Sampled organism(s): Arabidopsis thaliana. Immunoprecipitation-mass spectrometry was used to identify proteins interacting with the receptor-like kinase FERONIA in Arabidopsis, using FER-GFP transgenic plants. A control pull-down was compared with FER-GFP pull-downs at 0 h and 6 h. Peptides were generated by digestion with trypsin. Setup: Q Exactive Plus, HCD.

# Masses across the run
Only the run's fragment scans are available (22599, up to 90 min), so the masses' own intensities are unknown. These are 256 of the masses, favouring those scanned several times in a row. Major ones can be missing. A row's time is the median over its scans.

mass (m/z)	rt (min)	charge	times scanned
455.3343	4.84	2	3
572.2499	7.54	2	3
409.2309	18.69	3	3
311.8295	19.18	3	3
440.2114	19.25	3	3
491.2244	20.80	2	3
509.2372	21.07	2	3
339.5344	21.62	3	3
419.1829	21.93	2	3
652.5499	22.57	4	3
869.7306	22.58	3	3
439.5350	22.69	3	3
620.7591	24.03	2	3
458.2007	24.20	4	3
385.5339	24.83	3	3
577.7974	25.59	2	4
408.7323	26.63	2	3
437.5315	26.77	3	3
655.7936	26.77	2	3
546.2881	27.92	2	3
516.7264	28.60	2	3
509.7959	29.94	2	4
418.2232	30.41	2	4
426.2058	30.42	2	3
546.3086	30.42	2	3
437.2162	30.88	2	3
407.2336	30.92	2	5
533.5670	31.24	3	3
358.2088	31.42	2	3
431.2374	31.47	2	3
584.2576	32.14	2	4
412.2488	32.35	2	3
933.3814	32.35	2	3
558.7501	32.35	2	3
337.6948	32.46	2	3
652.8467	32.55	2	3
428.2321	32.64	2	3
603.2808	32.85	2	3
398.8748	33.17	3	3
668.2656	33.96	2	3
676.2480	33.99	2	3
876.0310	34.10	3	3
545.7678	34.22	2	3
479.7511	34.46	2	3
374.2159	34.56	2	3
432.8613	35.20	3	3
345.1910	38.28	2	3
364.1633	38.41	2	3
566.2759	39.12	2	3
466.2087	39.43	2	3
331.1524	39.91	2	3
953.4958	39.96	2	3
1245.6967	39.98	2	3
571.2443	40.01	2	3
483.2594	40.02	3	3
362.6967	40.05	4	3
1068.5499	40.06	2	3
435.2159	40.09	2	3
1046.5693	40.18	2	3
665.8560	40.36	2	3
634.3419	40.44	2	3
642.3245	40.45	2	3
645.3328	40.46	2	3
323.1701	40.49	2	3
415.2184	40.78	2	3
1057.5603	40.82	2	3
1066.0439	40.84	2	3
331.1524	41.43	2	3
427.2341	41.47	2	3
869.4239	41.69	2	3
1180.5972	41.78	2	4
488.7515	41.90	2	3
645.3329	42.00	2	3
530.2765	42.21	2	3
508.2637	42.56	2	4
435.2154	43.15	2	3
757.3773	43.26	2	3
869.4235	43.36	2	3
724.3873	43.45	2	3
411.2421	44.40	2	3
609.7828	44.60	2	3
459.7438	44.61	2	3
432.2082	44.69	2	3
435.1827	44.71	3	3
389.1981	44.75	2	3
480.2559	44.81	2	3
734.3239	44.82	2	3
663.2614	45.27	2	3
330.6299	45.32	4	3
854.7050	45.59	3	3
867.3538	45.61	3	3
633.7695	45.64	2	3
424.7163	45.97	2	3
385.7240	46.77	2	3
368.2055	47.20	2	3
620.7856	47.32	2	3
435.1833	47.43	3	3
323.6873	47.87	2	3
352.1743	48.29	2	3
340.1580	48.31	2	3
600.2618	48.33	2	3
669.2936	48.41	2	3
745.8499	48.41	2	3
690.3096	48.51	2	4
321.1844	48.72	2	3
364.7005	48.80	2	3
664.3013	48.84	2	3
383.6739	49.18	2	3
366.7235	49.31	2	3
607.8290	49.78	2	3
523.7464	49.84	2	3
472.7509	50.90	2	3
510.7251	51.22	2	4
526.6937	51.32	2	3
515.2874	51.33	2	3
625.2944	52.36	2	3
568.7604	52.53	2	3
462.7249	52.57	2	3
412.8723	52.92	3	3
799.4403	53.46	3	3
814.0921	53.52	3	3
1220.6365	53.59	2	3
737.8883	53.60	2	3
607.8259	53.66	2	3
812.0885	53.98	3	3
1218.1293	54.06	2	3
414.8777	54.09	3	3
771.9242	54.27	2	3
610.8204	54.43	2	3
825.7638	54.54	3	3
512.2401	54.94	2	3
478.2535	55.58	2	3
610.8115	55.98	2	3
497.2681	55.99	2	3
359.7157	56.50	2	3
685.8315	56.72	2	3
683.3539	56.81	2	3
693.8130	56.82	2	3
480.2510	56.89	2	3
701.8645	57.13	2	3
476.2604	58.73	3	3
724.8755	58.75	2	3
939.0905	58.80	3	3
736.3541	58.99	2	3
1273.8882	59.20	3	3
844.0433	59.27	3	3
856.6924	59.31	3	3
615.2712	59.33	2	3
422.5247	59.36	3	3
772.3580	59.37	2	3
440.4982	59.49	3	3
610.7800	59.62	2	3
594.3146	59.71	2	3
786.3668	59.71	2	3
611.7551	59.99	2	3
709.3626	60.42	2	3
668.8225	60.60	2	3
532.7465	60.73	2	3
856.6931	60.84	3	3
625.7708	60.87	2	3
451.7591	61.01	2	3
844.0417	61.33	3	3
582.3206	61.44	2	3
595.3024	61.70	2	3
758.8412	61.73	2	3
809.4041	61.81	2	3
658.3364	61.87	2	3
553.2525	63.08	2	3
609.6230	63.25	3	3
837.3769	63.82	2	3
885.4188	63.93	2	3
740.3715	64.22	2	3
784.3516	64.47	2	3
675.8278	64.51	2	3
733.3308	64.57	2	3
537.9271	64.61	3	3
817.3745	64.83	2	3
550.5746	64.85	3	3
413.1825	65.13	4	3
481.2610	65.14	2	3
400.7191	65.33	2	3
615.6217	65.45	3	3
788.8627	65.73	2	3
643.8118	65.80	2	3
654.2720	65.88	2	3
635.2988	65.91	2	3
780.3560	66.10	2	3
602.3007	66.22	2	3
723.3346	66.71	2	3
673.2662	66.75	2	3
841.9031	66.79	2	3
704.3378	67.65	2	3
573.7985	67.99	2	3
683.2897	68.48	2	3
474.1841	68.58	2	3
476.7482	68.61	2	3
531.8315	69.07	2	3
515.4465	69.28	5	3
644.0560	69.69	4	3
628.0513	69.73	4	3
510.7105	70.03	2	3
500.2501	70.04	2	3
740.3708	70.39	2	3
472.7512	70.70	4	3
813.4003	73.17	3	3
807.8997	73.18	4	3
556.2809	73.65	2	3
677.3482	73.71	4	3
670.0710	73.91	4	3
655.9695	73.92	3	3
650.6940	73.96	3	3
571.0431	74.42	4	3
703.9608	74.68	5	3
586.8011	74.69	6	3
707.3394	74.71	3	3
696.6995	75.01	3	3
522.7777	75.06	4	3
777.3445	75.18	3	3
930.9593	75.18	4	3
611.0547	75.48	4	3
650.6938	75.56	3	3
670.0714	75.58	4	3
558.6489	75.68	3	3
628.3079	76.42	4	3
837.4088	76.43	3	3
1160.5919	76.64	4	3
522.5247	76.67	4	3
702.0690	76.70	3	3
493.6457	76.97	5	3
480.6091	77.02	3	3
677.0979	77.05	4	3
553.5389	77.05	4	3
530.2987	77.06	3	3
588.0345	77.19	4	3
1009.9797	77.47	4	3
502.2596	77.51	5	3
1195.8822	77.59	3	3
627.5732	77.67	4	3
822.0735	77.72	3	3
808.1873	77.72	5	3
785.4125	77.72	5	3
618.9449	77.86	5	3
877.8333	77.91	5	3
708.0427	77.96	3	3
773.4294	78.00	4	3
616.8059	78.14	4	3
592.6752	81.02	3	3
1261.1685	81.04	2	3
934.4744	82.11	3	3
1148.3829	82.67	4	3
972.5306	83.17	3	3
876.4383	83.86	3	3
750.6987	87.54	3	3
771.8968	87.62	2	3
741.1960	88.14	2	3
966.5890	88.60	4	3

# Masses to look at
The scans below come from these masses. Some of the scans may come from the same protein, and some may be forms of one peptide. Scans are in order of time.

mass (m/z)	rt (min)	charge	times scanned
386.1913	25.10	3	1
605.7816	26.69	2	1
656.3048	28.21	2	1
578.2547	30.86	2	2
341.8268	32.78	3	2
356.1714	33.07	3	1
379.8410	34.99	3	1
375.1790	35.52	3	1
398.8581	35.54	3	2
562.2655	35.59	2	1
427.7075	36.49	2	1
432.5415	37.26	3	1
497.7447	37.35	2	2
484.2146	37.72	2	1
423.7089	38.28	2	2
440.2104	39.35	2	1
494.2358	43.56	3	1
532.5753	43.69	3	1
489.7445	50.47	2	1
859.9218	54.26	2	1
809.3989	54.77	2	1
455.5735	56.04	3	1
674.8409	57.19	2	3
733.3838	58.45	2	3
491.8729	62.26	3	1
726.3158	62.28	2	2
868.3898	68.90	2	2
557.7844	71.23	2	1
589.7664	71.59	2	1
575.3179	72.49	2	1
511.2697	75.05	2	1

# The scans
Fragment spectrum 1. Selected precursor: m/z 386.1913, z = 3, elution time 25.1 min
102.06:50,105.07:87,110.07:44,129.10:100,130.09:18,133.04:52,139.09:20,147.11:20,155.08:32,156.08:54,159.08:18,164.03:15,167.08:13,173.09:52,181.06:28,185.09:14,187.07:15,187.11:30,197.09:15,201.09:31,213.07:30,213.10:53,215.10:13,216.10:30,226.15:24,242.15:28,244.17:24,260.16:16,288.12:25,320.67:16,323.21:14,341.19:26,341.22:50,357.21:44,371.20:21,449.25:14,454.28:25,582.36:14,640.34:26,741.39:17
Sequence: SQAETGEIKGH
Estimated probability: 99%
Runners-up: nothing close
Fragment ions: 156.08 [y(1)], 213.10 [y(2)], 102.06 [imm(E)], 110.07 [imm(H)], 216.10 [b(2)], 640.34 [y(6)], 288.12 [ETG internal], 454.28 [y(4)], 371.20 [y(7) 2+], 741.39 [y(7)], 320.67 [y(6) 2+]

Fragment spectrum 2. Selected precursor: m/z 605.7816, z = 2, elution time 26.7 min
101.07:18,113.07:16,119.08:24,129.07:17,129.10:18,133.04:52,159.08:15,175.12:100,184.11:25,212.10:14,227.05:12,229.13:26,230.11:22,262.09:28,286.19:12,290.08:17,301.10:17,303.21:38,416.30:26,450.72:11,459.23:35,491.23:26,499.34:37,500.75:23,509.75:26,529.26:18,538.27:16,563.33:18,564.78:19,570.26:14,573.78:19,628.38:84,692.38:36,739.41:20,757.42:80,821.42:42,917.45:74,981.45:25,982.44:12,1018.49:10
Sequence: AGTC(+57.02)EEM(+15.99)IKR
Estimated probability: 50%
Runners-up: AGTC(+57.02)EEM(+15.99)LKR 50%
The sequence fits with Ile and with Leu.
Fragment ions for the leading candidate: 175.12 [y(1)], 628.38 [y(5)-CH4SO], 757.42 [y(6)-CH4SO], 917.45 [y(7)-CH4SO], 133.04 [imm(C(cam))], 821.42 [y(6)], 303.21 [y(2)], 499.34 [y(4)-CH4SO], 692.38 [y(5)], 459.23 [y(7)-CH4SO 2+], 491.23 [y(7) 2+], 416.30 [y(3)], 981.45 [y(7)], 230.11 [b(3)], 573.78 [prec-CH4SO 2+], 101.07 [a(2)], 563.33 [y(4)], 129.07 [b(2)], 538.27 [y(9)-CH4SO 2+], 212.10 [b(3)-H2O], 570.26 [y(9) 2+], 286.19 [y(2)-NH3]

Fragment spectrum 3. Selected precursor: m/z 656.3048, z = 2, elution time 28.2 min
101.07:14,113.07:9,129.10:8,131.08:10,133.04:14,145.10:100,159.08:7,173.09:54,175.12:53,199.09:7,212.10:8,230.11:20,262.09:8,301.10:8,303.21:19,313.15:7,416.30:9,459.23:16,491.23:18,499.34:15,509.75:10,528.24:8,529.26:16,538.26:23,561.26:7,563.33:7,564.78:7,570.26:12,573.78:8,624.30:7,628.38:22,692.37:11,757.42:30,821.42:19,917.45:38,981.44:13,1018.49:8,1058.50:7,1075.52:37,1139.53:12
Sequence: TAGTC(+57.02)EEM(+15.99)IKR
Estimated probability: 50%
Runners-up: TAGTC(+57.02)EEM(+15.99)LKR 50%
The sequence fits with Ile and with Leu.
Fragment ions for the leading candidate: 145.10 [a(2)], 173.09 [b(2)], 175.12 [y(1)], 917.45 [y(7)-CH4SO], 1075.52 [y(9)-CH4SO], 757.42 [y(6)-CH4SO], 538.26 [y(9)-CH4SO 2+], 628.38 [y(5)-CH4SO], 230.11 [b(3)], 821.42 [y(6)], 303.21 [y(2)], 491.23 [y(7) 2+], 459.23 [y(7)-CH4SO 2+], 499.34 [y(4)-CH4SO], 133.04 [imm(C(cam))], 981.44 [y(7)], 570.26 [y(9) 2+], 692.37 [y(5)], 131.08 [GT-CO internal], 416.30 [y(3)], 262.09 [TC(+57.02) internal], 212.10 [b(3)-H2O], 159.08 [GT internal], 313.15 [b(4)-H2O], 563.33 [y(4)], 561.26 [y(9)-H2O 2+]

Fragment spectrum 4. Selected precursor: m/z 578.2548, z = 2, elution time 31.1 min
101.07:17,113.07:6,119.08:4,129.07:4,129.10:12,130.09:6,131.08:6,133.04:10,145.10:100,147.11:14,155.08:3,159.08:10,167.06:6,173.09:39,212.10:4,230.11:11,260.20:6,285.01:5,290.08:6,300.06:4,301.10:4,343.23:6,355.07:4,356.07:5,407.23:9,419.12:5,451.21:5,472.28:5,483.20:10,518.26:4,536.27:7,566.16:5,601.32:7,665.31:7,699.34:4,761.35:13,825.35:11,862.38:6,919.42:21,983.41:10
Sequence: TAGTC(+57.02)EEM(+15.99)IK
Estimated probability: 50%
Runners-up: TAGTC(+57.02)EEM(+15.99)LK 50%
The sequence fits with Ile and with Leu.
Fragment ions for the leading candidate: 145.10 [a(2)], 173.09 [b(2)], 919.42 [y(8)-CH4SO], 101.07 [AG-CO internal], 147.11 [y(1)], 761.35 [y(6)-CH4SO], 129.10 [y(1)-H2O], 825.35 [y(6)], 230.11 [b(3)], 983.41 [y(8)], 159.08 [GT internal], 133.04 [imm(C(cam))], 483.20 [y(8)-H2O 2+], 407.23 [y(3)], 665.31 [y(5)], 536.27 [y(4)], 601.32 [y(5)-CH4SO], 131.08 [GT-CO internal], 343.23 [y(3)-CH4SO], 260.20 [y(2)], 130.09 [y(1)-NH3], 290.08 [C(+57.02)E internal], 472.28 [y(4)-CH4SO], 566.16 [C(+57.02)EEM(+15.99) internal], 419.12 [C(+57.02)EE internal], 518.26 [y(4)-H2O], 212.10 [b(3)-H2O], 129.07 [AG internal], 155.08 [b(2)-H2O]

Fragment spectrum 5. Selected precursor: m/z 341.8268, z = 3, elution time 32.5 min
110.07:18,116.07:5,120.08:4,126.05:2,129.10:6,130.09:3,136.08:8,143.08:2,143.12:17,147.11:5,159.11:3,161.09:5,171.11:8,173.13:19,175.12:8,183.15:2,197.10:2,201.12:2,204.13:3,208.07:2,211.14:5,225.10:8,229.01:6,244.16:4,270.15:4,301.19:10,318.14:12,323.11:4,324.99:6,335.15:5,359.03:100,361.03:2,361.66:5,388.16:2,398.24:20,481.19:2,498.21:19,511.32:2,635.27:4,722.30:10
Sequence: TSLSHYC(+57.02)R
Estimated probability: 99%
Runners-up: nothing close
Fragment ions: 498.21 [y(3)], 110.07 [imm(H)], 318.14 [y(4) 2+], 722.30 [y(5)], 175.12 [y(1)], 136.08 [imm(Y)], 361.66 [y(5) 2+], 335.15 [y(2)], 161.09 [a(2)], 635.27 [y(4)], 481.19 [y(3)-NH3], 388.16 [SHY internal]

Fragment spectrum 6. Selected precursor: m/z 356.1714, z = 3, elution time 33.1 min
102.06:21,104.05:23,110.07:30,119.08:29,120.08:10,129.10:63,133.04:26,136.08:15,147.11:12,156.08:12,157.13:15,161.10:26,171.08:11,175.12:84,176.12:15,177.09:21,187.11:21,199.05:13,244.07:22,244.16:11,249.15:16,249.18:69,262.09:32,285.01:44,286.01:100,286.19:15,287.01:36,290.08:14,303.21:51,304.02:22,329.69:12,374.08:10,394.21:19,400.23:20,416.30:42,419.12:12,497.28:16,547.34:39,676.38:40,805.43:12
Sequence: TC(+57.02)EEMIKR
Estimated probability: 50%
Runners-up: TC(+57.02)EEMLKR 50%
The sequence fits with Ile and with Leu.
Fragment ions for the leading candidate: 175.12 [y(1)], 303.21 [y(2)], 416.30 [y(3)], 676.38 [y(5)], 547.34 [y(4)], 262.09 [b(2)], 133.04 [imm(C(cam))], 104.05 [imm(M)], 244.07 [b(2)-H2O], 102.06 [imm(E)], 394.21 [y(6)-H2O 2+], 286.19 [y(2)-NH3], 176.12 [y(1) M+1], 419.12 [C(+57.02)EE internal], 329.69 [y(5)-H2O 2+], 805.43 [y(6)]

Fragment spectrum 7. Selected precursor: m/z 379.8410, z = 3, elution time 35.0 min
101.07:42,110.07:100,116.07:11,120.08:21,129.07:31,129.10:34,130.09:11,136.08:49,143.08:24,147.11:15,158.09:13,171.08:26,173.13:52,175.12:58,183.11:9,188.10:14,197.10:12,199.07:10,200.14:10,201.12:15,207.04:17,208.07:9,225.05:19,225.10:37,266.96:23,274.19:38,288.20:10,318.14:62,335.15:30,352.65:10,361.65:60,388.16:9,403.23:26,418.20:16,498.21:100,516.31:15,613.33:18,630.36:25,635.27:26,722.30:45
Compared with scan 5, this peptide measures about 114.04 Da heavier. Shared peaks include that scan's y(1), y(2), y(3), y(4), y(4) 2+, y(5) and y(5) 2+.
Sequence: NTSLSHYC(+57.02)R
Estimated probability: 99%
Runners-up: nothing close
Fragment ions: 498.21 [y(3)], 110.07 [imm(H)], 318.14 [y(4) 2+], 361.65 [y(5) 2+], 175.12 [y(1)], 173.13 [SL-CO internal], 136.08 [imm(Y)], 722.30 [y(5)], 225.10 [SH internal], 335.15 [y(2)], 635.27 [y(4)], 418.20 [y(6) 2+], 201.12 [SL internal], 188.10 [a(2)], 158.09 [y(1)-NH3], 197.10 [SH-CO internal], 199.07 [b(2)-NH3], 352.65 [y(5)-H2O 2+], 183.11 [SL-H2O internal], 388.16 [SHY internal]

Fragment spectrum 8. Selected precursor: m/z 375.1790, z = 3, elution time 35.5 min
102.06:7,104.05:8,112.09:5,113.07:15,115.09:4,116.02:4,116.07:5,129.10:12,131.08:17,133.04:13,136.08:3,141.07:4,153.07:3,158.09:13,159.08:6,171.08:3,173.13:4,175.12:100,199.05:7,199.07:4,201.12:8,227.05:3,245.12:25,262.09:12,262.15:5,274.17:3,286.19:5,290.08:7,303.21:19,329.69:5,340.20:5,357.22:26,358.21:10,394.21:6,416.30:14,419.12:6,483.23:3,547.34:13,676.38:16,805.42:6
Sequence: GTC(+57.02)EEMIKR
Estimated probability: 50%
Runners-up: GTC(+57.02)EEMLKR 50%
The sequence fits with Ile and with Leu.
Fragment ions for the leading candidate: 175.12 [y(1)], 303.21 [y(2)], 131.08 [a(2)], 676.38 [y(5)], 416.30 [y(3)], 133.04 [imm(C(cam))], 158.09 [y(1)-NH3], 547.34 [y(4)], 262.09 [TC(+57.02) internal], 104.05 [imm(M)], 290.08 [C(+57.02)E internal], 102.06 [imm(E)], 394.21 [y(6)-H2O 2+], 159.08 [b(2)], 805.42 [y(6)], 419.12 [C(+57.02)EE internal], 286.19 [y(2)-NH3], 329.69 [y(5)-H2O 2+], 112.09 [imm(R-NH3)], 141.07 [b(2)-H2O], 483.23 [y(7) 2+], 274.17 [y(4) 2+]

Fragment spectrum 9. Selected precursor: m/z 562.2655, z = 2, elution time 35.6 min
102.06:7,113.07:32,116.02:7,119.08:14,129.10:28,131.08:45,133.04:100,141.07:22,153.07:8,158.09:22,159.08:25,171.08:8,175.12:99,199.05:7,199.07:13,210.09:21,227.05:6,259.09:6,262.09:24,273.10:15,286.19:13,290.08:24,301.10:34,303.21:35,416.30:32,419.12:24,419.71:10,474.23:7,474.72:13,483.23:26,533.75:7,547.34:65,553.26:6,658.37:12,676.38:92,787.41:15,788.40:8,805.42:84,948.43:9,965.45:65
Sequence: GTC(+57.02)EEMIKR
Estimated probability: 50%
Runners-up: GTC(+57.02)EEMLKR 50%
The sequence fits with Ile and with Leu.
Fragment ions for the leading candidate: 133.04 [imm(C(cam))], 175.12 [y(1)], 676.38 [y(5)], 805.42 [y(6)], 965.45 [y(7)], 547.34 [y(4)], 131.08 [a(2)], 303.21 [y(2)], 301.10 [b(3)-H2O], 416.30 [y(3)], 483.23 [y(7) 2+], 159.08 [b(2)], 290.08 [C(+57.02)E internal], 419.12 [C(+57.02)EE internal], 262.09 [TC(+57.02) internal], 141.07 [b(2)-H2O], 158.09 [y(1)-NH3], 787.41 [y(6)-H2O], 286.19 [y(2)-NH3], 474.72 [y(7)-NH3 2+], 658.37 [y(5)-H2O], 948.43 [y(7)-NH3], 788.40 [y(6)-NH3], 474.23 [y(7)-H2O 2+], 533.75 [y(8) 2+], 102.06 [imm(E)], 259.09 [EE internal], 553.26 [prec-H2O 2+]

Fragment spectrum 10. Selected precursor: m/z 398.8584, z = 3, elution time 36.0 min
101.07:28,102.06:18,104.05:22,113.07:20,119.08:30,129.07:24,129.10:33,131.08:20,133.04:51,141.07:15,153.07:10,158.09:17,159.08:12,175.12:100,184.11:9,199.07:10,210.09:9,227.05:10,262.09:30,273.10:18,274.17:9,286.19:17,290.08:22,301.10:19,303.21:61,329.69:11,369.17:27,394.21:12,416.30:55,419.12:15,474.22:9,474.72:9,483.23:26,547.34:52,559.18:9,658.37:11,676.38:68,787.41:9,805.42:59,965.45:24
Sequence: AGTC(+57.02)EEMIKR
Estimated probability: 50%
Runners-up: AGTC(+57.02)EEMLKR 50%
The sequence fits with Ile and with Leu.
Fragment ions for the leading candidate: 175.12 [y(1)], 676.38 [y(5)], 303.21 [y(2)], 805.42 [y(6)], 416.30 [y(3)], 547.34 [y(4)], 133.04 [imm(C(cam))], 262.09 [TC(+57.02) internal], 101.07 [a(2)], 483.23 [y(7) 2+], 965.45 [y(7)], 129.07 [b(2)], 104.05 [imm(M)], 290.08 [C(+57.02)E internal], 131.08 [GT-CO internal], 102.06 [imm(E)], 158.09 [y(1)-NH3], 286.19 [y(2)-NH3], 419.12 [C(+57.02)EE internal], 141.07 [GT-H2O internal], 394.21 [y(6)-H2O 2+], 159.08 [GT internal], 329.69 [y(5)-H2O 2+], 658.37 [y(5)-H2O], 474.72 [y(7)-NH3 2+], 787.41 [y(6)-H2O], 274.17 [y(4) 2+], 474.22 [y(7)-H2O 2+]

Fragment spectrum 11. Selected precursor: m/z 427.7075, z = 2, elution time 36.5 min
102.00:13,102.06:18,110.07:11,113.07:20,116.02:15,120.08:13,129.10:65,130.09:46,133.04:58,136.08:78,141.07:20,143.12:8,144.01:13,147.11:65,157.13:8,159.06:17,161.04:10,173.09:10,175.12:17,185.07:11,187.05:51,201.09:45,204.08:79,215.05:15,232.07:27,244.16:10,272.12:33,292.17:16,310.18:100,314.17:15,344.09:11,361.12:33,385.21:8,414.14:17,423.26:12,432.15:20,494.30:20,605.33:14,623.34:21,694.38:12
Sequence: C(+57.02)AEAIYK
Estimated probability: 99%
Runners-up: nothing close
Fragment ions: 310.18 [y(2)], 204.08 [a(2)], 136.08 [imm(Y)], 129.10 [y(1)-H2O], 147.11 [y(1)], 133.04 [a(1)], 130.09 [y(1)-NH3], 201.09 [AE internal], 272.12 [AEA internal], 361.12 [b(3)], 232.07 [b(2)], 623.34 [y(5)], 432.15 [b(4)], 494.30 [y(4)], 102.06 [imm(E)], 414.14 [b(4)-H2O], 292.17 [y(2)-H2O], 314.17 [EAI internal], 605.33 [y(5)-H2O], 423.26 [y(3)], 694.38 [y(6)], 173.09 [AE-CO internal], 385.21 [AEAI internal]

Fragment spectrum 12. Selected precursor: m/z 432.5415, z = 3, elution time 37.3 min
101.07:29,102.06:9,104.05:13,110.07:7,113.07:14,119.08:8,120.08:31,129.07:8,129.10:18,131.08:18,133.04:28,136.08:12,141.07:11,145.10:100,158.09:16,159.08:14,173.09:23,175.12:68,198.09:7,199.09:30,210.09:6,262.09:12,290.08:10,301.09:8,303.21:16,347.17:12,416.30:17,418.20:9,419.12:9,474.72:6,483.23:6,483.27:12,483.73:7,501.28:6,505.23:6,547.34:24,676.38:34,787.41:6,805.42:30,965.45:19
Sequence: TAGTC(+57.02)EEMIKR
Estimated probability: 50%
Runners-up: TAGTC(+57.02)EEMLKR 50%
The sequence fits with Ile and with Leu.
Fragment ions for the leading candidate: 145.10 [a(2)], 175.12 [y(1)], 676.38 [y(5)], 805.42 [y(6)], 101.07 [AG-CO internal], 133.04 [imm(C(cam))], 547.34 [y(4)], 173.09 [b(2)], 965.45 [y(7)], 131.08 [GT-CO internal], 416.30 [y(3)], 158.09 [y(1)-NH3], 303.21 [y(2)], 159.08 [GT internal], 104.05 [imm(M)], 262.09 [TC(+57.02) internal], 141.07 [GT-H2O internal], 290.08 [C(+57.02)E internal], 102.06 [imm(E)], 419.12 [C(+57.02)EE internal], 129.07 [AG internal], 483.73 [y(7) 2+ M+1], 483.23 [y(7) 2+], 787.41 [y(6)-H2O], 474.72 [y(7)-NH3 2+]

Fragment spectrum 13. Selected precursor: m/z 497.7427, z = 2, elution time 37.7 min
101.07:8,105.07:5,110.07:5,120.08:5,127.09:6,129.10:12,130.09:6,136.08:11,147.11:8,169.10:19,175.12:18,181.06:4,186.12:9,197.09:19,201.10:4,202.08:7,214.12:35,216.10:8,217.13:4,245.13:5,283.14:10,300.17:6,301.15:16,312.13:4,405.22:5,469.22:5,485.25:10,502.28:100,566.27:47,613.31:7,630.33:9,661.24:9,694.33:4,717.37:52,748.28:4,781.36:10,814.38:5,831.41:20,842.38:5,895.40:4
Sequence: VNSQPFM(+15.99)R
Estimated probability: 99%
Runners-up: nothing close
Fragment ions: 502.28 [y(4)-CH4SO], 717.37 [y(6)-CH4SO], 566.27 [y(4)], 214.12 [b(2)], 831.41 [y(7)-CH4SO], 197.09 [b(2)-NH3], 175.12 [y(1)], 301.15 [b(3)], 781.36 [y(6)], 283.14 [b(3)-H2O], 630.33 [y(5)-CH4SO], 186.12 [a(2)], 101.07 [imm(Q)], 120.08 [imm(F)], 469.22 [y(3)], 405.22 [y(3)-CH4SO], 895.40 [y(7)], 694.33 [y(5)]

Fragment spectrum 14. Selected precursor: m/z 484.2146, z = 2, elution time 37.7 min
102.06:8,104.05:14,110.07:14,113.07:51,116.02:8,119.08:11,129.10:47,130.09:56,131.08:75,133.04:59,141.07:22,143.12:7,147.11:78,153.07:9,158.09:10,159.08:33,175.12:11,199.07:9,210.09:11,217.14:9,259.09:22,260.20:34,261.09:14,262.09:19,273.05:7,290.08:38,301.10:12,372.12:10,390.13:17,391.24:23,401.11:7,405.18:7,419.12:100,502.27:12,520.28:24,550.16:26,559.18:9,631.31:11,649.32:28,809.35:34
Sequence: GTC(+57.02)EEMIK
Estimated probability: 50%
Runners-up: GTC(+57.02)EEMLK 50%
The sequence fits with Ile and with Leu.
Fragment ions for the leading candidate: 419.12 [C(+57.02)EE internal], 147.11 [y(1)], 131.08 [a(2)], 133.04 [imm(C(cam))], 130.09 [y(1)-NH3], 129.10 [y(1)-H2O], 290.08 [C(+57.02)E internal], 809.35 [y(6)], 260.20 [y(2)], 159.08 [b(2)], 649.32 [y(5)], 550.16 [C(+57.02)EEM internal], 520.28 [y(4)], 391.24 [y(3)], 259.09 [EE internal], 141.07 [b(2)-H2O], 262.09 [TC(+57.02) internal], 390.13 [EEM internal], 104.05 [imm(M)], 261.09 [EM internal], 301.10 [b(3)-H2O], 502.27 [y(4)-H2O], 631.31 [y(5)-H2O], 372.12 [EEM-H2O internal], 559.18 [b(5)-H2O], 102.06 [imm(E)], 405.18 [y(6) 2+], 401.11 [C(+57.02)EE-H2O internal]

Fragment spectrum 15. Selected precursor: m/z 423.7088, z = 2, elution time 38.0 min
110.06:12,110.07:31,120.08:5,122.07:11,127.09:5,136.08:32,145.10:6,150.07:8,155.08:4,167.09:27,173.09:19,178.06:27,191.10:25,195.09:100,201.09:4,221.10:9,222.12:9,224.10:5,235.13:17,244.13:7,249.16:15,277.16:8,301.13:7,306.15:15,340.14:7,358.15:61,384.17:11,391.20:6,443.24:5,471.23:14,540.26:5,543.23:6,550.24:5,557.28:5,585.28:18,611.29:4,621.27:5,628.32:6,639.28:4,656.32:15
Sequence: GHYLNATA
Estimated probability: 98%
Runners-up: nothing close
Fragment ions: 195.09 [b(2)], 358.15 [b(3)], 136.08 [imm(Y)], 110.07 [imm(H)], 167.09 [a(2)], 191.10 [y(2)], 173.09 [y(2)-H2O], 585.28 [b(5)], 656.32 [b(6)], 249.16 [YL-CO internal], 471.23 [b(4)], 277.16 [YL internal], 340.14 [b(3)-H2O], 244.13 [y(3)-H2O], 301.13 [HY internal], 628.32 [a(6)], 391.20 [YLN internal], 557.28 [a(5)], 443.24 [a(4)], 639.28 [b(6)-NH3]

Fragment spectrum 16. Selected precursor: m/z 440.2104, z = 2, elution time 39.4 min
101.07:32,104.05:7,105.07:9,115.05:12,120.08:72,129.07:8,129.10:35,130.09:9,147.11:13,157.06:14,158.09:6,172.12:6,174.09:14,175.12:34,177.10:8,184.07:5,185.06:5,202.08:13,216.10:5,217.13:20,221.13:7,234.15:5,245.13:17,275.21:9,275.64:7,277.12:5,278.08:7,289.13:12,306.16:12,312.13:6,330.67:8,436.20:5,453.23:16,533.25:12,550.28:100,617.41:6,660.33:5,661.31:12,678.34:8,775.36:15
Sequence: NSQPFMR
Estimated probability: 99%
Runners-up: nothing close
Fragment ions: 550.28 [y(4)], 120.08 [imm(F)], 175.12 [y(1)], 101.07 [imm(Q)], 217.13 [PF-CO internal], 245.13 [PF internal], 453.23 [y(3)], 174.09 [a(2)], 202.08 [b(2)], 306.16 [y(2)], 533.25 [y(4)-NH3], 661.31 [y(5)-NH3], 289.13 [y(2)-NH3], 678.34 [y(5)], 104.05 [imm(M)], 275.64 [y(4) 2+], 158.09 [y(1)-NH3], 312.13 [b(3)-H2O], 185.06 [b(2)-NH3], 436.20 [y(3)-NH3], 184.07 [b(2)-H2O], 216.10 [SQ internal]

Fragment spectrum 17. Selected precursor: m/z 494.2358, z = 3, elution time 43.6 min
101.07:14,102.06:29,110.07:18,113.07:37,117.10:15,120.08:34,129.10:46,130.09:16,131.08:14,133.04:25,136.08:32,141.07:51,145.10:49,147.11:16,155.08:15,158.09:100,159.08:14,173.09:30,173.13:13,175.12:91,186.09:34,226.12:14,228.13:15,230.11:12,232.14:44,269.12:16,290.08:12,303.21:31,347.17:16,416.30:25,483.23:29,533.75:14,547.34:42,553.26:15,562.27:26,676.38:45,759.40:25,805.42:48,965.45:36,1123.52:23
Sequence: NATAGTC(+57.02)EEMIKR
Estimated probability: 50%
Runners-up: NATAGTC(+57.02)EEMLKR 50%
The sequence fits with Ile and with Leu.
Fragment ions for the leading candidate: 158.09 [a(2)], 175.12 [y(1)], 141.07 [GT-H2O internal], 145.10 [AT-CO internal], 805.42 [y(6)], 676.38 [y(5)], 547.34 [y(4)], 965.45 [y(7)], 186.09 [b(2)], 303.21 [y(2)], 173.09 [AT internal], 102.06 [imm(E)], 483.23 [y(7) 2+], 562.27 [y(9) 2+], 133.04 [imm(C(cam))], 416.30 [y(3)], 1123.52 [y(9)], 269.12 [b(3)-H2O], 553.26 [y(9)-H2O 2+], 155.08 [AT-H2O internal], 159.08 [GT internal], 533.75 [y(8) 2+], 131.08 [GT-CO internal], 290.08 [C(+57.02)E internal], 230.11 [TAG internal]

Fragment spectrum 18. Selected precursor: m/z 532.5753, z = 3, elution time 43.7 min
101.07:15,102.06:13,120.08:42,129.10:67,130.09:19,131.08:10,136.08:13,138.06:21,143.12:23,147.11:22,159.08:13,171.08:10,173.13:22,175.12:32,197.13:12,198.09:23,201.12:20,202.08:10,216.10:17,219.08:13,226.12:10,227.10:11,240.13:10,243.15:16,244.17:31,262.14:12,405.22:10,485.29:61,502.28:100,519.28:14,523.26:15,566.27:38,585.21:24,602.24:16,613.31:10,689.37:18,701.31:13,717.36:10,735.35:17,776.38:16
Sequence: KDDENVNSQPFM(+15.99)R
Estimated probability: 85%
Runners-up: nothing close
Fragment ions: 502.28 [y(4)-CH4SO], 120.08 [imm(F)], 566.27 [y(4)], 175.12 [y(1)], 585.21 [b(5)-NH3], 602.24 [b(5)], 101.07 [imm(Q)], 701.31 [b(6)], 102.06 [imm(E)], 227.10 [b(2)-NH3], 226.12 [b(2)-H2O], 405.22 [y(3)-CH4SO], 171.08 [b(3)-H2O 2+], 717.36 [y(6)-CH4SO]

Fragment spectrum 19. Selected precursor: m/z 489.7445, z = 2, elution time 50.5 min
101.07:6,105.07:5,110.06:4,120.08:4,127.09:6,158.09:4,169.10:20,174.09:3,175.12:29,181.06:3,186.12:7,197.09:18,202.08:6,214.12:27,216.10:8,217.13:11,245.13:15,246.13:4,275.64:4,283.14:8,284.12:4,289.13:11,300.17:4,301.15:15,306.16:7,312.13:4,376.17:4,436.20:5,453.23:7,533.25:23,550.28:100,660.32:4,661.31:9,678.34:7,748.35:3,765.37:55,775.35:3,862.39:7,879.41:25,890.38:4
Relative to scan 13, this peptide measures about 16.00 Da lighter. The peaks in common include scan 13's b(2), b(3) and y(1). Moved by the same mass: that scan's y(3) to 453.23, y(4) to 550.28, y(5) to 678.34, y(6) to 765.37, y(7) to 879.41.
Sequence: VNSQPFMR
Estimated probability: 99%
Runners-up: nothing close
Fragment ions: 550.28 [y(4)], 765.37 [y(6)], 175.12 [y(1)], 214.12 [b(2)], 879.41 [y(7)], 533.25 [y(4)-NH3], 197.09 [b(2)-NH3], 245.13 [PF internal], 301.15 [b(3)], 217.13 [PF-CO internal], 289.13 [y(2)-NH3], 661.31 [y(5)-NH3], 283.14 [b(3)-H2O], 216.10 [SQ internal], 678.34 [y(5)], 306.16 [y(2)], 186.12 [a(2)], 862.39 [y(7)-NH3], 453.23 [y(3)], 101.07 [imm(Q)], 202.08 [NS internal], 436.20 [y(3)-NH3], 120.08 [imm(F)], 158.09 [y(1)-NH3], 275.64 [y(4) 2+], 376.17 [PFM internal], 284.12 [b(3)-NH3], 174.09 [NS-CO internal], 748.35 [y(6)-NH3]

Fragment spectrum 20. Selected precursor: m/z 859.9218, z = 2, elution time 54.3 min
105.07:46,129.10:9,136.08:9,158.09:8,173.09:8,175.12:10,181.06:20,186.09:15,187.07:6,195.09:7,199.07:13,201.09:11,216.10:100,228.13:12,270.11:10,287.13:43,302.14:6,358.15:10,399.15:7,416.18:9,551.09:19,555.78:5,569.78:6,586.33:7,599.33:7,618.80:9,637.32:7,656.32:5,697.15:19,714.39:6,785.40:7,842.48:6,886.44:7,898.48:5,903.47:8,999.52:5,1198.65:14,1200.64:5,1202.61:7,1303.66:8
Relative to scan 1, the neutral mass is about 562.28 Da heavier. The peaks in common include scan 1's b(2). Moved by the same mass: that scan's y(6) to 1202.61 (y(11) here), y(7) to 1303.66 (y(12) here).
Sequence: SQAETGEIKGHYLNAT
Estimated probability: 90%
Runners-up: nothing close
Fragment ions: 216.10 [b(2)], 287.13 [b(3)], 186.09 [NA internal], 199.07 [b(2)-NH3], 228.13 [LN internal], 201.09 [AE internal], 358.15 [GHY internal], 270.11 [b(3)-NH3], 136.08 [imm(Y)], 416.18 [b(4)], 903.47 [y(8)], 1303.66 [y(12)], 158.09 [NA-CO internal], 173.09 [y(2)-H2O], 399.15 [b(4)-NH3], 886.44 [y(8)-NH3], 1202.61 [y(11)], 195.09 [GH internal], 569.78 [b(11) 2+], 187.07 [GE internal], 302.14 [AET internal], 999.52 [y(9)-NH3]

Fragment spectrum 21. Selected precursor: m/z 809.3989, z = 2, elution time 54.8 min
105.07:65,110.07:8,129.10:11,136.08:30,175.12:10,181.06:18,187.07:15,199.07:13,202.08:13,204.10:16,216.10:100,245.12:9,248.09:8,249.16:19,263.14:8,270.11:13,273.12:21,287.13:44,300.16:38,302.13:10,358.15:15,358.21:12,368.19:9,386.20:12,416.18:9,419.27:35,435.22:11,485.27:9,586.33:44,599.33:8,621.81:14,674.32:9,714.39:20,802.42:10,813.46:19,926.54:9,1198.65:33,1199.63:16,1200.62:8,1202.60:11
Compared with scan 20, the neutral mass is about 101.05 Da lighter. Recurring here: that scan's b(2), b(3) and b(4). Shifted by that mass: that scan's y(8) to 802.42 (y(7) here).
Sequence: SQAETGEIKGHYLNA
Estimated probability: 90%
Runners-up: nothing close
Fragment ions: 216.10 [b(2)], 287.13 [b(3)], 300.16 [y(3)-NH3], 136.08 [imm(Y)], 204.10 [y(2)], 187.07 [y(2)-NH3], 358.15 [GHY internal], 199.07 [b(2)-NH3], 270.11 [b(3)-NH3], 802.42 [y(7)], 302.13 [AET internal], 416.18 [b(4)], 674.32 [y(6)], 110.07 [imm(H)]

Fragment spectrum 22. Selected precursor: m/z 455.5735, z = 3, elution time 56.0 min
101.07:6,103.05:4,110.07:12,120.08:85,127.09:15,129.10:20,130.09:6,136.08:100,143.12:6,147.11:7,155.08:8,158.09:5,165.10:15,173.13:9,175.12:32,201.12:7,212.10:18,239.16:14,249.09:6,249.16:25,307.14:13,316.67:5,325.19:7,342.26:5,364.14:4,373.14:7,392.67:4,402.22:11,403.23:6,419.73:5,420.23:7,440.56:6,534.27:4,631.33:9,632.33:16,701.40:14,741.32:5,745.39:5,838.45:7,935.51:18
Sequence: FQGPPHGIQVER
Estimated probability: 90%
Runners-up: nothing close
Fragment ions: 120.08 [imm(F)], 175.12 [y(1)], 935.51 [y(8)], 701.40 [y(6)], 110.07 [imm(H)], 838.45 [y(7)], 101.07 [imm(Q)], 403.23 [y(3)], 158.09 [y(1)-NH3], 419.73 [y(7) 2+]

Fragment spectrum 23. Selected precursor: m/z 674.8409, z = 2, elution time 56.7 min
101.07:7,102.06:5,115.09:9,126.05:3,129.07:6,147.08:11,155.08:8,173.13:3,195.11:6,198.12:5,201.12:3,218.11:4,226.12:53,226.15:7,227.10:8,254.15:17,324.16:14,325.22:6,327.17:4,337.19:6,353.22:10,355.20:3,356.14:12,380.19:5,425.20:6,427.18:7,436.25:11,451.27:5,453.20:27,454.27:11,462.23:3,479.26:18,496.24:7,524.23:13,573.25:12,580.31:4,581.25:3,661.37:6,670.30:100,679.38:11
Sequence: VTPQPGVPPEEAGA
Estimated probability: 90%
Runners-up: nothing close
Fragment ions: 670.30 [y(7)], 453.20 [PPEE internal], 479.26 [PQPGV internal], 254.15 [PGV internal], 324.16 [PPE internal], 524.23 [PPEEA internal], 573.25 [y(6)], 356.14 [PEE internal], 147.08 [y(2)], 679.38 [b(7)], 427.18 [PEEA internal], 101.07 [imm(Q)], 661.37 [b(7)-H2O], 129.07 [y(2)-H2O], 380.19 [PQPG internal], 102.06 [imm(E)], 218.11 [y(3)], 327.17 [TPQ internal], 580.31 [b(6)], 201.12 [b(2)], 173.13 [a(2)]

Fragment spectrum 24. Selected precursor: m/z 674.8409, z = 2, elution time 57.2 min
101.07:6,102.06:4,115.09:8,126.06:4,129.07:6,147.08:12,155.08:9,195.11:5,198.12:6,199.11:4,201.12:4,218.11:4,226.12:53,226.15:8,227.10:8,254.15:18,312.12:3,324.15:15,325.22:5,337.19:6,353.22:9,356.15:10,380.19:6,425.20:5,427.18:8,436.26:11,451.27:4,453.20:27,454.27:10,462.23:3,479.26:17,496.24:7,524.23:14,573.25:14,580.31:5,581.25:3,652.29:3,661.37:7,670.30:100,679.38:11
Same precursor as scan 23. Shared peaks include scan 23's b(2), b(6), b(7), y(2), y(3), y(6) and y(7).
Sequence: VTPQPGVPPEEAGA
Estimated probability: 90%
Runners-up: nothing close
Fragment ions: 670.30 [y(7)], 453.20 [PPEE internal], 254.15 [PGV internal], 479.26 [PQPGV internal], 324.15 [PPE internal], 524.23 [PPEEA internal], 573.25 [y(6)], 147.08 [y(2)], 679.38 [b(7)], 356.15 [PEE internal], 427.18 [PEEA internal], 661.37 [b(7)-H2O], 101.07 [imm(Q)], 129.07 [y(2)-H2O], 380.19 [PQPG internal], 580.31 [b(6)], 102.06 [imm(E)], 218.11 [y(3)], 201.12 [b(2)], 652.29 [y(7)-H2O]

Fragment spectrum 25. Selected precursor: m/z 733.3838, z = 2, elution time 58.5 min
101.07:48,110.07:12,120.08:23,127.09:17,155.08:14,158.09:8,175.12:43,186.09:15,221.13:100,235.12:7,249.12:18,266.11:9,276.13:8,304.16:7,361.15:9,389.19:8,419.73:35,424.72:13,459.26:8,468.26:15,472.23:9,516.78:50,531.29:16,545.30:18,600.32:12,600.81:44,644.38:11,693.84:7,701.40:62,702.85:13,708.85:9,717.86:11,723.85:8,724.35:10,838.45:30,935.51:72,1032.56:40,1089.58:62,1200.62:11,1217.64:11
Compared with scan 22, this peptide measures about 101.05 Da heavier. The peaks in common include scan 22's y(1), y(6), y(7), y(7) 2+ and y(8).
Sequence: TFQGPPHGIQVER
Estimated probability: 99%
Runners-up: nothing close
Fragment ions: 221.13 [a(2)], 935.51 [y(8)], 1089.58 [y(10)], 701.40 [y(6)], 516.78 [y(9) 2+], 101.07 [imm(Q)], 600.81 [y(11)-NH3 2+], 175.12 [y(1)], 1032.56 [y(9)], 419.73 [y(7) 2+], 838.45 [y(7)], 120.08 [imm(F)], 545.30 [y(10) 2+], 249.12 [b(2)], 127.09 [GP-CO internal], 531.29 [y(4)], 468.26 [y(8) 2+], 186.09 [QG internal], 155.08 [GP internal], 110.07 [imm(H)], 600.32 [y(11)-H2O 2+], 1217.64 [y(11)], 644.38 [y(5)], 1200.62 [y(11)-NH3], 158.09 [y(1)-NH3], 276.13 [FQ internal], 459.26 [y(8)-H2O 2+], 389.19 [GPPH internal], 304.16 [y(2)], 235.12 [PH internal]

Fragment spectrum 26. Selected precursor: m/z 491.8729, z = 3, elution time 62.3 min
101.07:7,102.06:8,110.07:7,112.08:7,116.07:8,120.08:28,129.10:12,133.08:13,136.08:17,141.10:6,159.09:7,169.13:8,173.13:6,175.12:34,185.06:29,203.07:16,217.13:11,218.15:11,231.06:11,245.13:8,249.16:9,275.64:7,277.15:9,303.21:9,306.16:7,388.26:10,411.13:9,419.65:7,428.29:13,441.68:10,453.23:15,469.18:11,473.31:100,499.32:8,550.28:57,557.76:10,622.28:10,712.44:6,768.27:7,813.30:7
Sequence: DDENVNSQPFMR plus a sodium ion in place of a proton (+21.982 Da), site not determined
Estimated probability: 40%
Runners-up: nothing close
Fragment ions: 550.28 [y(4)], 175.12 [y(1)], 120.08 [imm(F)], 203.07 [a(2)], 453.23 [y(3)], 231.06 [b(2)], 622.28 [y(10) 2+], 101.07 [imm(Q)], 275.64 [y(4) 2+], 306.16 [y(2)]

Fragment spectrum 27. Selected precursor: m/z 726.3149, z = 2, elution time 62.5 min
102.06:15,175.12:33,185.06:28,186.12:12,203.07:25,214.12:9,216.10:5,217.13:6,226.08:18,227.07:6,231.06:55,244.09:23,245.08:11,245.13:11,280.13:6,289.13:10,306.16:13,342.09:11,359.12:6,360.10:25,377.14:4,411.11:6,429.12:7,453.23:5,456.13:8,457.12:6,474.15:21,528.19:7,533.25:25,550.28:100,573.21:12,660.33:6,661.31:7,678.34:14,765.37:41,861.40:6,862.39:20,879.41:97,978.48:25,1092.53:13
Compared with scan 19, the neutral mass is about 473.14 Da heavier. Recurring here: scan 19's y(1), y(2), y(3), y(4), y(5), y(6) and y(7).
Sequence: DDENVNSQPFMR
Estimated probability: 99%
Runners-up: nothing close
Fragment ions: 550.28 [y(4)], 879.41 [y(7)], 231.06 [b(2)], 765.37 [y(6)], 175.12 [y(1)], 978.48 [y(8)], 360.10 [b(3)], 203.07 [a(2)], 533.25 [y(4)-NH3], 244.09 [EN internal], 474.15 [b(4)], 862.39 [y(7)-NH3], 226.08 [EN-H2O internal], 102.06 [imm(E)], 678.34 [y(5)], 1092.53 [y(9)], 306.16 [y(2)], 186.12 [NV-CO internal], 573.21 [b(5)], 245.13 [PF internal], 245.08 [DE internal], 342.09 [b(3)-H2O], 289.13 [y(2)-NH3], 214.12 [NV internal], 456.13 [b(4)-H2O], 661.31 [y(5)-NH3], 457.12 [b(4)-NH3], 861.40 [y(7)-H2O], 227.07 [DE-H2O internal], 359.12 [DEN internal], 217.13 [PF-CO internal], 453.23 [y(3)], 216.10 [SQ internal]

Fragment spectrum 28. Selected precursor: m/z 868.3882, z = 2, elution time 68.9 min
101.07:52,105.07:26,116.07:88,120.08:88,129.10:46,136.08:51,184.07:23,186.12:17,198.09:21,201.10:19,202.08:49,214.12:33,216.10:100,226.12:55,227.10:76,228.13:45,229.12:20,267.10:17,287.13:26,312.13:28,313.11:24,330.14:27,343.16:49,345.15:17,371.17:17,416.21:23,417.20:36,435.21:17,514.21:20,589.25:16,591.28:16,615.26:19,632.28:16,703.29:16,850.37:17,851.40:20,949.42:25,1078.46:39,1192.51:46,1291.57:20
Sequence: GGLDFTKDDENVNSQP
Estimated probability: 99%
Runners-up: nothing close
Fragment ions: 120.08 [imm(F)], 116.07 [y(1)], 227.10 [y(2)-NH3], 226.12 [y(2)-H2O], 101.07 [imm(Q)], 343.16 [b(4)], 1192.51 [b(11)], 228.13 [b(3)], 1078.46 [b(10)], 312.13 [NSQ-H2O internal], 330.14 [NSQ internal], 949.42 [b(9)], 1291.57 [b(12)], 615.26 [y(11)-NH3 2+], 591.28 [b(6)]

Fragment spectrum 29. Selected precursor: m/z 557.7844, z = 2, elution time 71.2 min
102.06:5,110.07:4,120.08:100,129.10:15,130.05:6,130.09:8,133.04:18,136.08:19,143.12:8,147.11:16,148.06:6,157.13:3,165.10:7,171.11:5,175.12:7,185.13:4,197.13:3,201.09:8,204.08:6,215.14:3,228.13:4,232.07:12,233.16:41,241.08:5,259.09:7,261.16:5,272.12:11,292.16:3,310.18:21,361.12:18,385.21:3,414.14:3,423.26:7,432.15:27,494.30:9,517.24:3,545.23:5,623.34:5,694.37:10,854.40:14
Compared with scan 11, the neutral mass is about 260.15 Da heavier. Recurring here: that scan's y(1), y(2), y(3), y(4), y(5) and y(6).
Sequence: LFC(+57.02)AEAIYK
Estimated probability: 99%
Runners-up: nothing close
Fragment ions: 120.08 [imm(F)], 233.16 [a(2)], 432.15 [C(+57.02)AEA internal], 310.18 [y(2)], 136.08 [imm(Y)], 133.04 [imm(C(cam))], 361.12 [C(+57.02)AE internal], 147.11 [y(1)], 129.10 [y(1)-H2O], 854.40 [y(7)], 232.07 [C(+57.02)A internal], 272.12 [AEA internal], 694.37 [y(6)], 494.30 [y(4)], 130.09 [y(1)-NH3], 201.09 [AE internal], 423.26 [y(3)], 204.08 [C(+57.02)A-CO internal], 102.06 [imm(E)], 261.16 [b(2)], 623.34 [y(5)], 185.13 [AI internal], 157.13 [AI-CO internal], 292.16 [y(2)-H2O], 385.21 [AEAI internal]

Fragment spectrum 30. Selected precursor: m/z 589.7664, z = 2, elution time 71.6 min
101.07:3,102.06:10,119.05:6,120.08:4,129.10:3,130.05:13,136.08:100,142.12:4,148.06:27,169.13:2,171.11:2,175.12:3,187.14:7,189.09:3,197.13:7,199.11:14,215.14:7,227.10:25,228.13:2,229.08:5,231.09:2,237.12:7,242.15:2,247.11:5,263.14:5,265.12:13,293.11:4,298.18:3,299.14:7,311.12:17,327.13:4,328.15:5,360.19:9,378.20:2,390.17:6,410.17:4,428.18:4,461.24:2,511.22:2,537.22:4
Sequence: LTYYTPEYE
Estimated probability: 99%
Runners-up: nothing close
Fragment ions: 136.08 [imm(Y)], 148.06 [y(1)], 227.10 [PE internal], 311.12 [y(2)], 199.11 [TP internal], 265.12 [TY internal], 130.05 [y(1)-H2O], 102.06 [imm(E)], 360.19 [b(3)-H2O], 197.13 [b(2)-H2O], 215.14 [b(2)], 237.12 [TY-CO internal], 299.14 [YY-CO internal], 187.14 [a(2)], 390.17 [PEY internal], 247.11 [TY-H2O internal], 328.15 [TPE internal], 428.18 [TYY internal], 537.22 [y(4)], 327.13 [YY internal], 410.17 [TYY-H2O internal], 293.11 [y(2)-H2O], 171.11 [TP-CO internal], 378.20 [b(3)]

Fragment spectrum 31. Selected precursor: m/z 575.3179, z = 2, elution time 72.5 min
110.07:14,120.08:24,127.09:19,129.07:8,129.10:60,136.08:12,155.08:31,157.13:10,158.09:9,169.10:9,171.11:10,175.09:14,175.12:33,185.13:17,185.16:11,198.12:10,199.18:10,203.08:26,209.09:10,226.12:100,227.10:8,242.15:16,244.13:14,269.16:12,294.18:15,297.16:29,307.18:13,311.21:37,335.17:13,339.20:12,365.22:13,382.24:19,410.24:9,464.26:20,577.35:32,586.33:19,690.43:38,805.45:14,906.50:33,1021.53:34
Sequence: KDTDILAAFR
Estimated probability: 99%
Runners-up: nothing close
Fragment ions: 226.12 [b(2)-H2O], 690.43 [y(6)], 1021.53 [y(9)], 906.50 [y(8)], 175.12 [y(1)], 577.35 [y(5)], 120.08 [imm(F)], 464.26 [y(4)], 185.13 [LA internal], 805.45 [y(7)], 244.13 [b(2)], 157.13 [LA-CO internal], 158.09 [y(1)-NH3], 227.10 [b(2)-NH3]

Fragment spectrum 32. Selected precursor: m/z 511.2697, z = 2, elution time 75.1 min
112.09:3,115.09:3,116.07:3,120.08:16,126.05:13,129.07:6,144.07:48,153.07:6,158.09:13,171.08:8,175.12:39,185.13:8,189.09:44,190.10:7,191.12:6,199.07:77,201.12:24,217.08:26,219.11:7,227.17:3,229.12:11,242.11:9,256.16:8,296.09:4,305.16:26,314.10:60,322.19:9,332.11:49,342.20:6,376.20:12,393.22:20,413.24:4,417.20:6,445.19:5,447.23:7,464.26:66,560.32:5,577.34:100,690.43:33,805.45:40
Against scan 31, this peptide measures about 128.10 Da lighter. The peaks in common include scan 31's y(1), y(4), y(5), y(6) and y(7).
Sequence: DTDILAAFR
Estimated probability: 99%
Runners-up: nothing close
Fragment ions: 577.34 [y(5)], 199.07 [b(2)-H2O], 464.26 [y(4)], 314.10 [b(3)-H2O], 332.11 [b(3)], 189.09 [a(2)], 805.45 [y(7)], 175.12 [y(1)], 690.43 [y(6)], 217.08 [b(2)], 305.16 [y(2)-NH3], 201.12 [DI-CO internal], 393.22 [y(3)], 120.08 [imm(F)], 158.09 [y(1)-NH3], 376.20 [y(3)-NH3], 229.12 [DI internal], 322.19 [y(2)], 256.16 [LAA internal], 185.13 [LA internal], 447.23 [y(4)-NH3], 219.11 [AF internal], 191.12 [AF-CO internal], 342.20 [DIL internal], 417.20 [a(4)], 560.32 [y(5)-NH3], 445.19 [b(4)], 413.24 [DILA internal], 112.09 [imm(R-NH3)], 227.17 [IL internal]

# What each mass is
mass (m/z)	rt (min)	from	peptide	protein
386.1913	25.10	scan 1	SQAETGEIKGH	rbcL
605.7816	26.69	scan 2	AGTC(+57.02)EEM(+15.99)IKR (I or L uncertain)	rbcL (or a close relative)
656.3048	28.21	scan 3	TAGTC(+57.02)EEM(+15.99)IKR (I or L uncertain)	rbcL (or a close relative)
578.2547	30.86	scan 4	TAGTC(+57.02)EEM(+15.99)IK (I or L uncertain)	rbcL (or a close relative)
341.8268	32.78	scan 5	TSLSHYC(+57.02)R	rbcL
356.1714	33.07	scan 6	TC(+57.02)EEMIKR (I or L uncertain)	rbcL (or a close relative)
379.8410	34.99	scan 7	NTSLSHYC(+57.02)R	rbcL
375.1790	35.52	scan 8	GTC(+57.02)EEMIKR (I or L uncertain)	rbcL (or a close relative)
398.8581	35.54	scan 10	AGTC(+57.02)EEMIKR (I or L uncertain)	rbcL (or a close relative)
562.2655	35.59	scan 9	GTC(+57.02)EEMIKR (I or L uncertain)	rbcL (or a close relative)
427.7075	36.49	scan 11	C(+57.02)AEAIYK	rbcL
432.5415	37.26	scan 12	TAGTC(+57.02)EEMIKR (I or L uncertain)	rbcL (or a close relative)
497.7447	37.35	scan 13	VNSQPFM(+15.99)R	rbcL (or a close relative)
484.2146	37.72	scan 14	GTC(+57.02)EEMIK (I or L uncertain)	rbcL (or a close relative)
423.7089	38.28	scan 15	GHYLNATA	rbcL (or a close relative)
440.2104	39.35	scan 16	NSQPFMR	rbcL (or a close relative)
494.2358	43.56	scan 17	NATAGTC(+57.02)EEMIKR (I or L uncertain)	rbcL (or a close relative)
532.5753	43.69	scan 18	KDDENVNSQPFM(+15.99)R	rbcL (or a close relative)
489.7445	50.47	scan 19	VNSQPFMR	rbcL (or a close relative)
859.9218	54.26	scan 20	SQAETGEIKGHYLNAT	rbcL
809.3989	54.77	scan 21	SQAETGEIKGHYLNA	rbcL
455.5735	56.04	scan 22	FQGPPHGIQVER	rbcL
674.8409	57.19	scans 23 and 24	VTPQPGVPPEEAGA	rbcL
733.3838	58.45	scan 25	TFQGPPHGIQVER	rbcL
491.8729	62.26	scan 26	DDENVNSQPFMR with a sodium ion in place of a proton (+21.982 Da) (unlocalised) (only a guess)	rbcL (or a close relative), if the peptide is right
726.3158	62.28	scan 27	DDENVNSQPFMR	rbcL (or a close relative)
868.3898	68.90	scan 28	GGLDFTKDDENVNSQP	rbcL
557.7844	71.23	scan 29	LFC(+57.02)AEAIYK	rbcL
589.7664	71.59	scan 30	LTYYTPEYE	rbcL
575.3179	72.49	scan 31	KDTDILAAFR	rbcL
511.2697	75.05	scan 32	DTDILAAFR	rbcL

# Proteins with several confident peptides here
- Scans 1, 2, 3, 4, 5, 6, 7, 8, 9, 10, 11, 12, 13, 14, 15, 16, 17, 18, 19, 20, 21, 22, 23, 24, 25, 27, 28, 29, 30, 31 and 32: 26 peptides of Ribulose bisphosphate carboxylase large chain (rbcL, O03042). These scans cover residues 22-30, 32-55, 147-159, 195-213, 219-253 and 277-285 of its 479 residues. 12 of the peptides could also come from a close relative. Scan 26 may belong here too.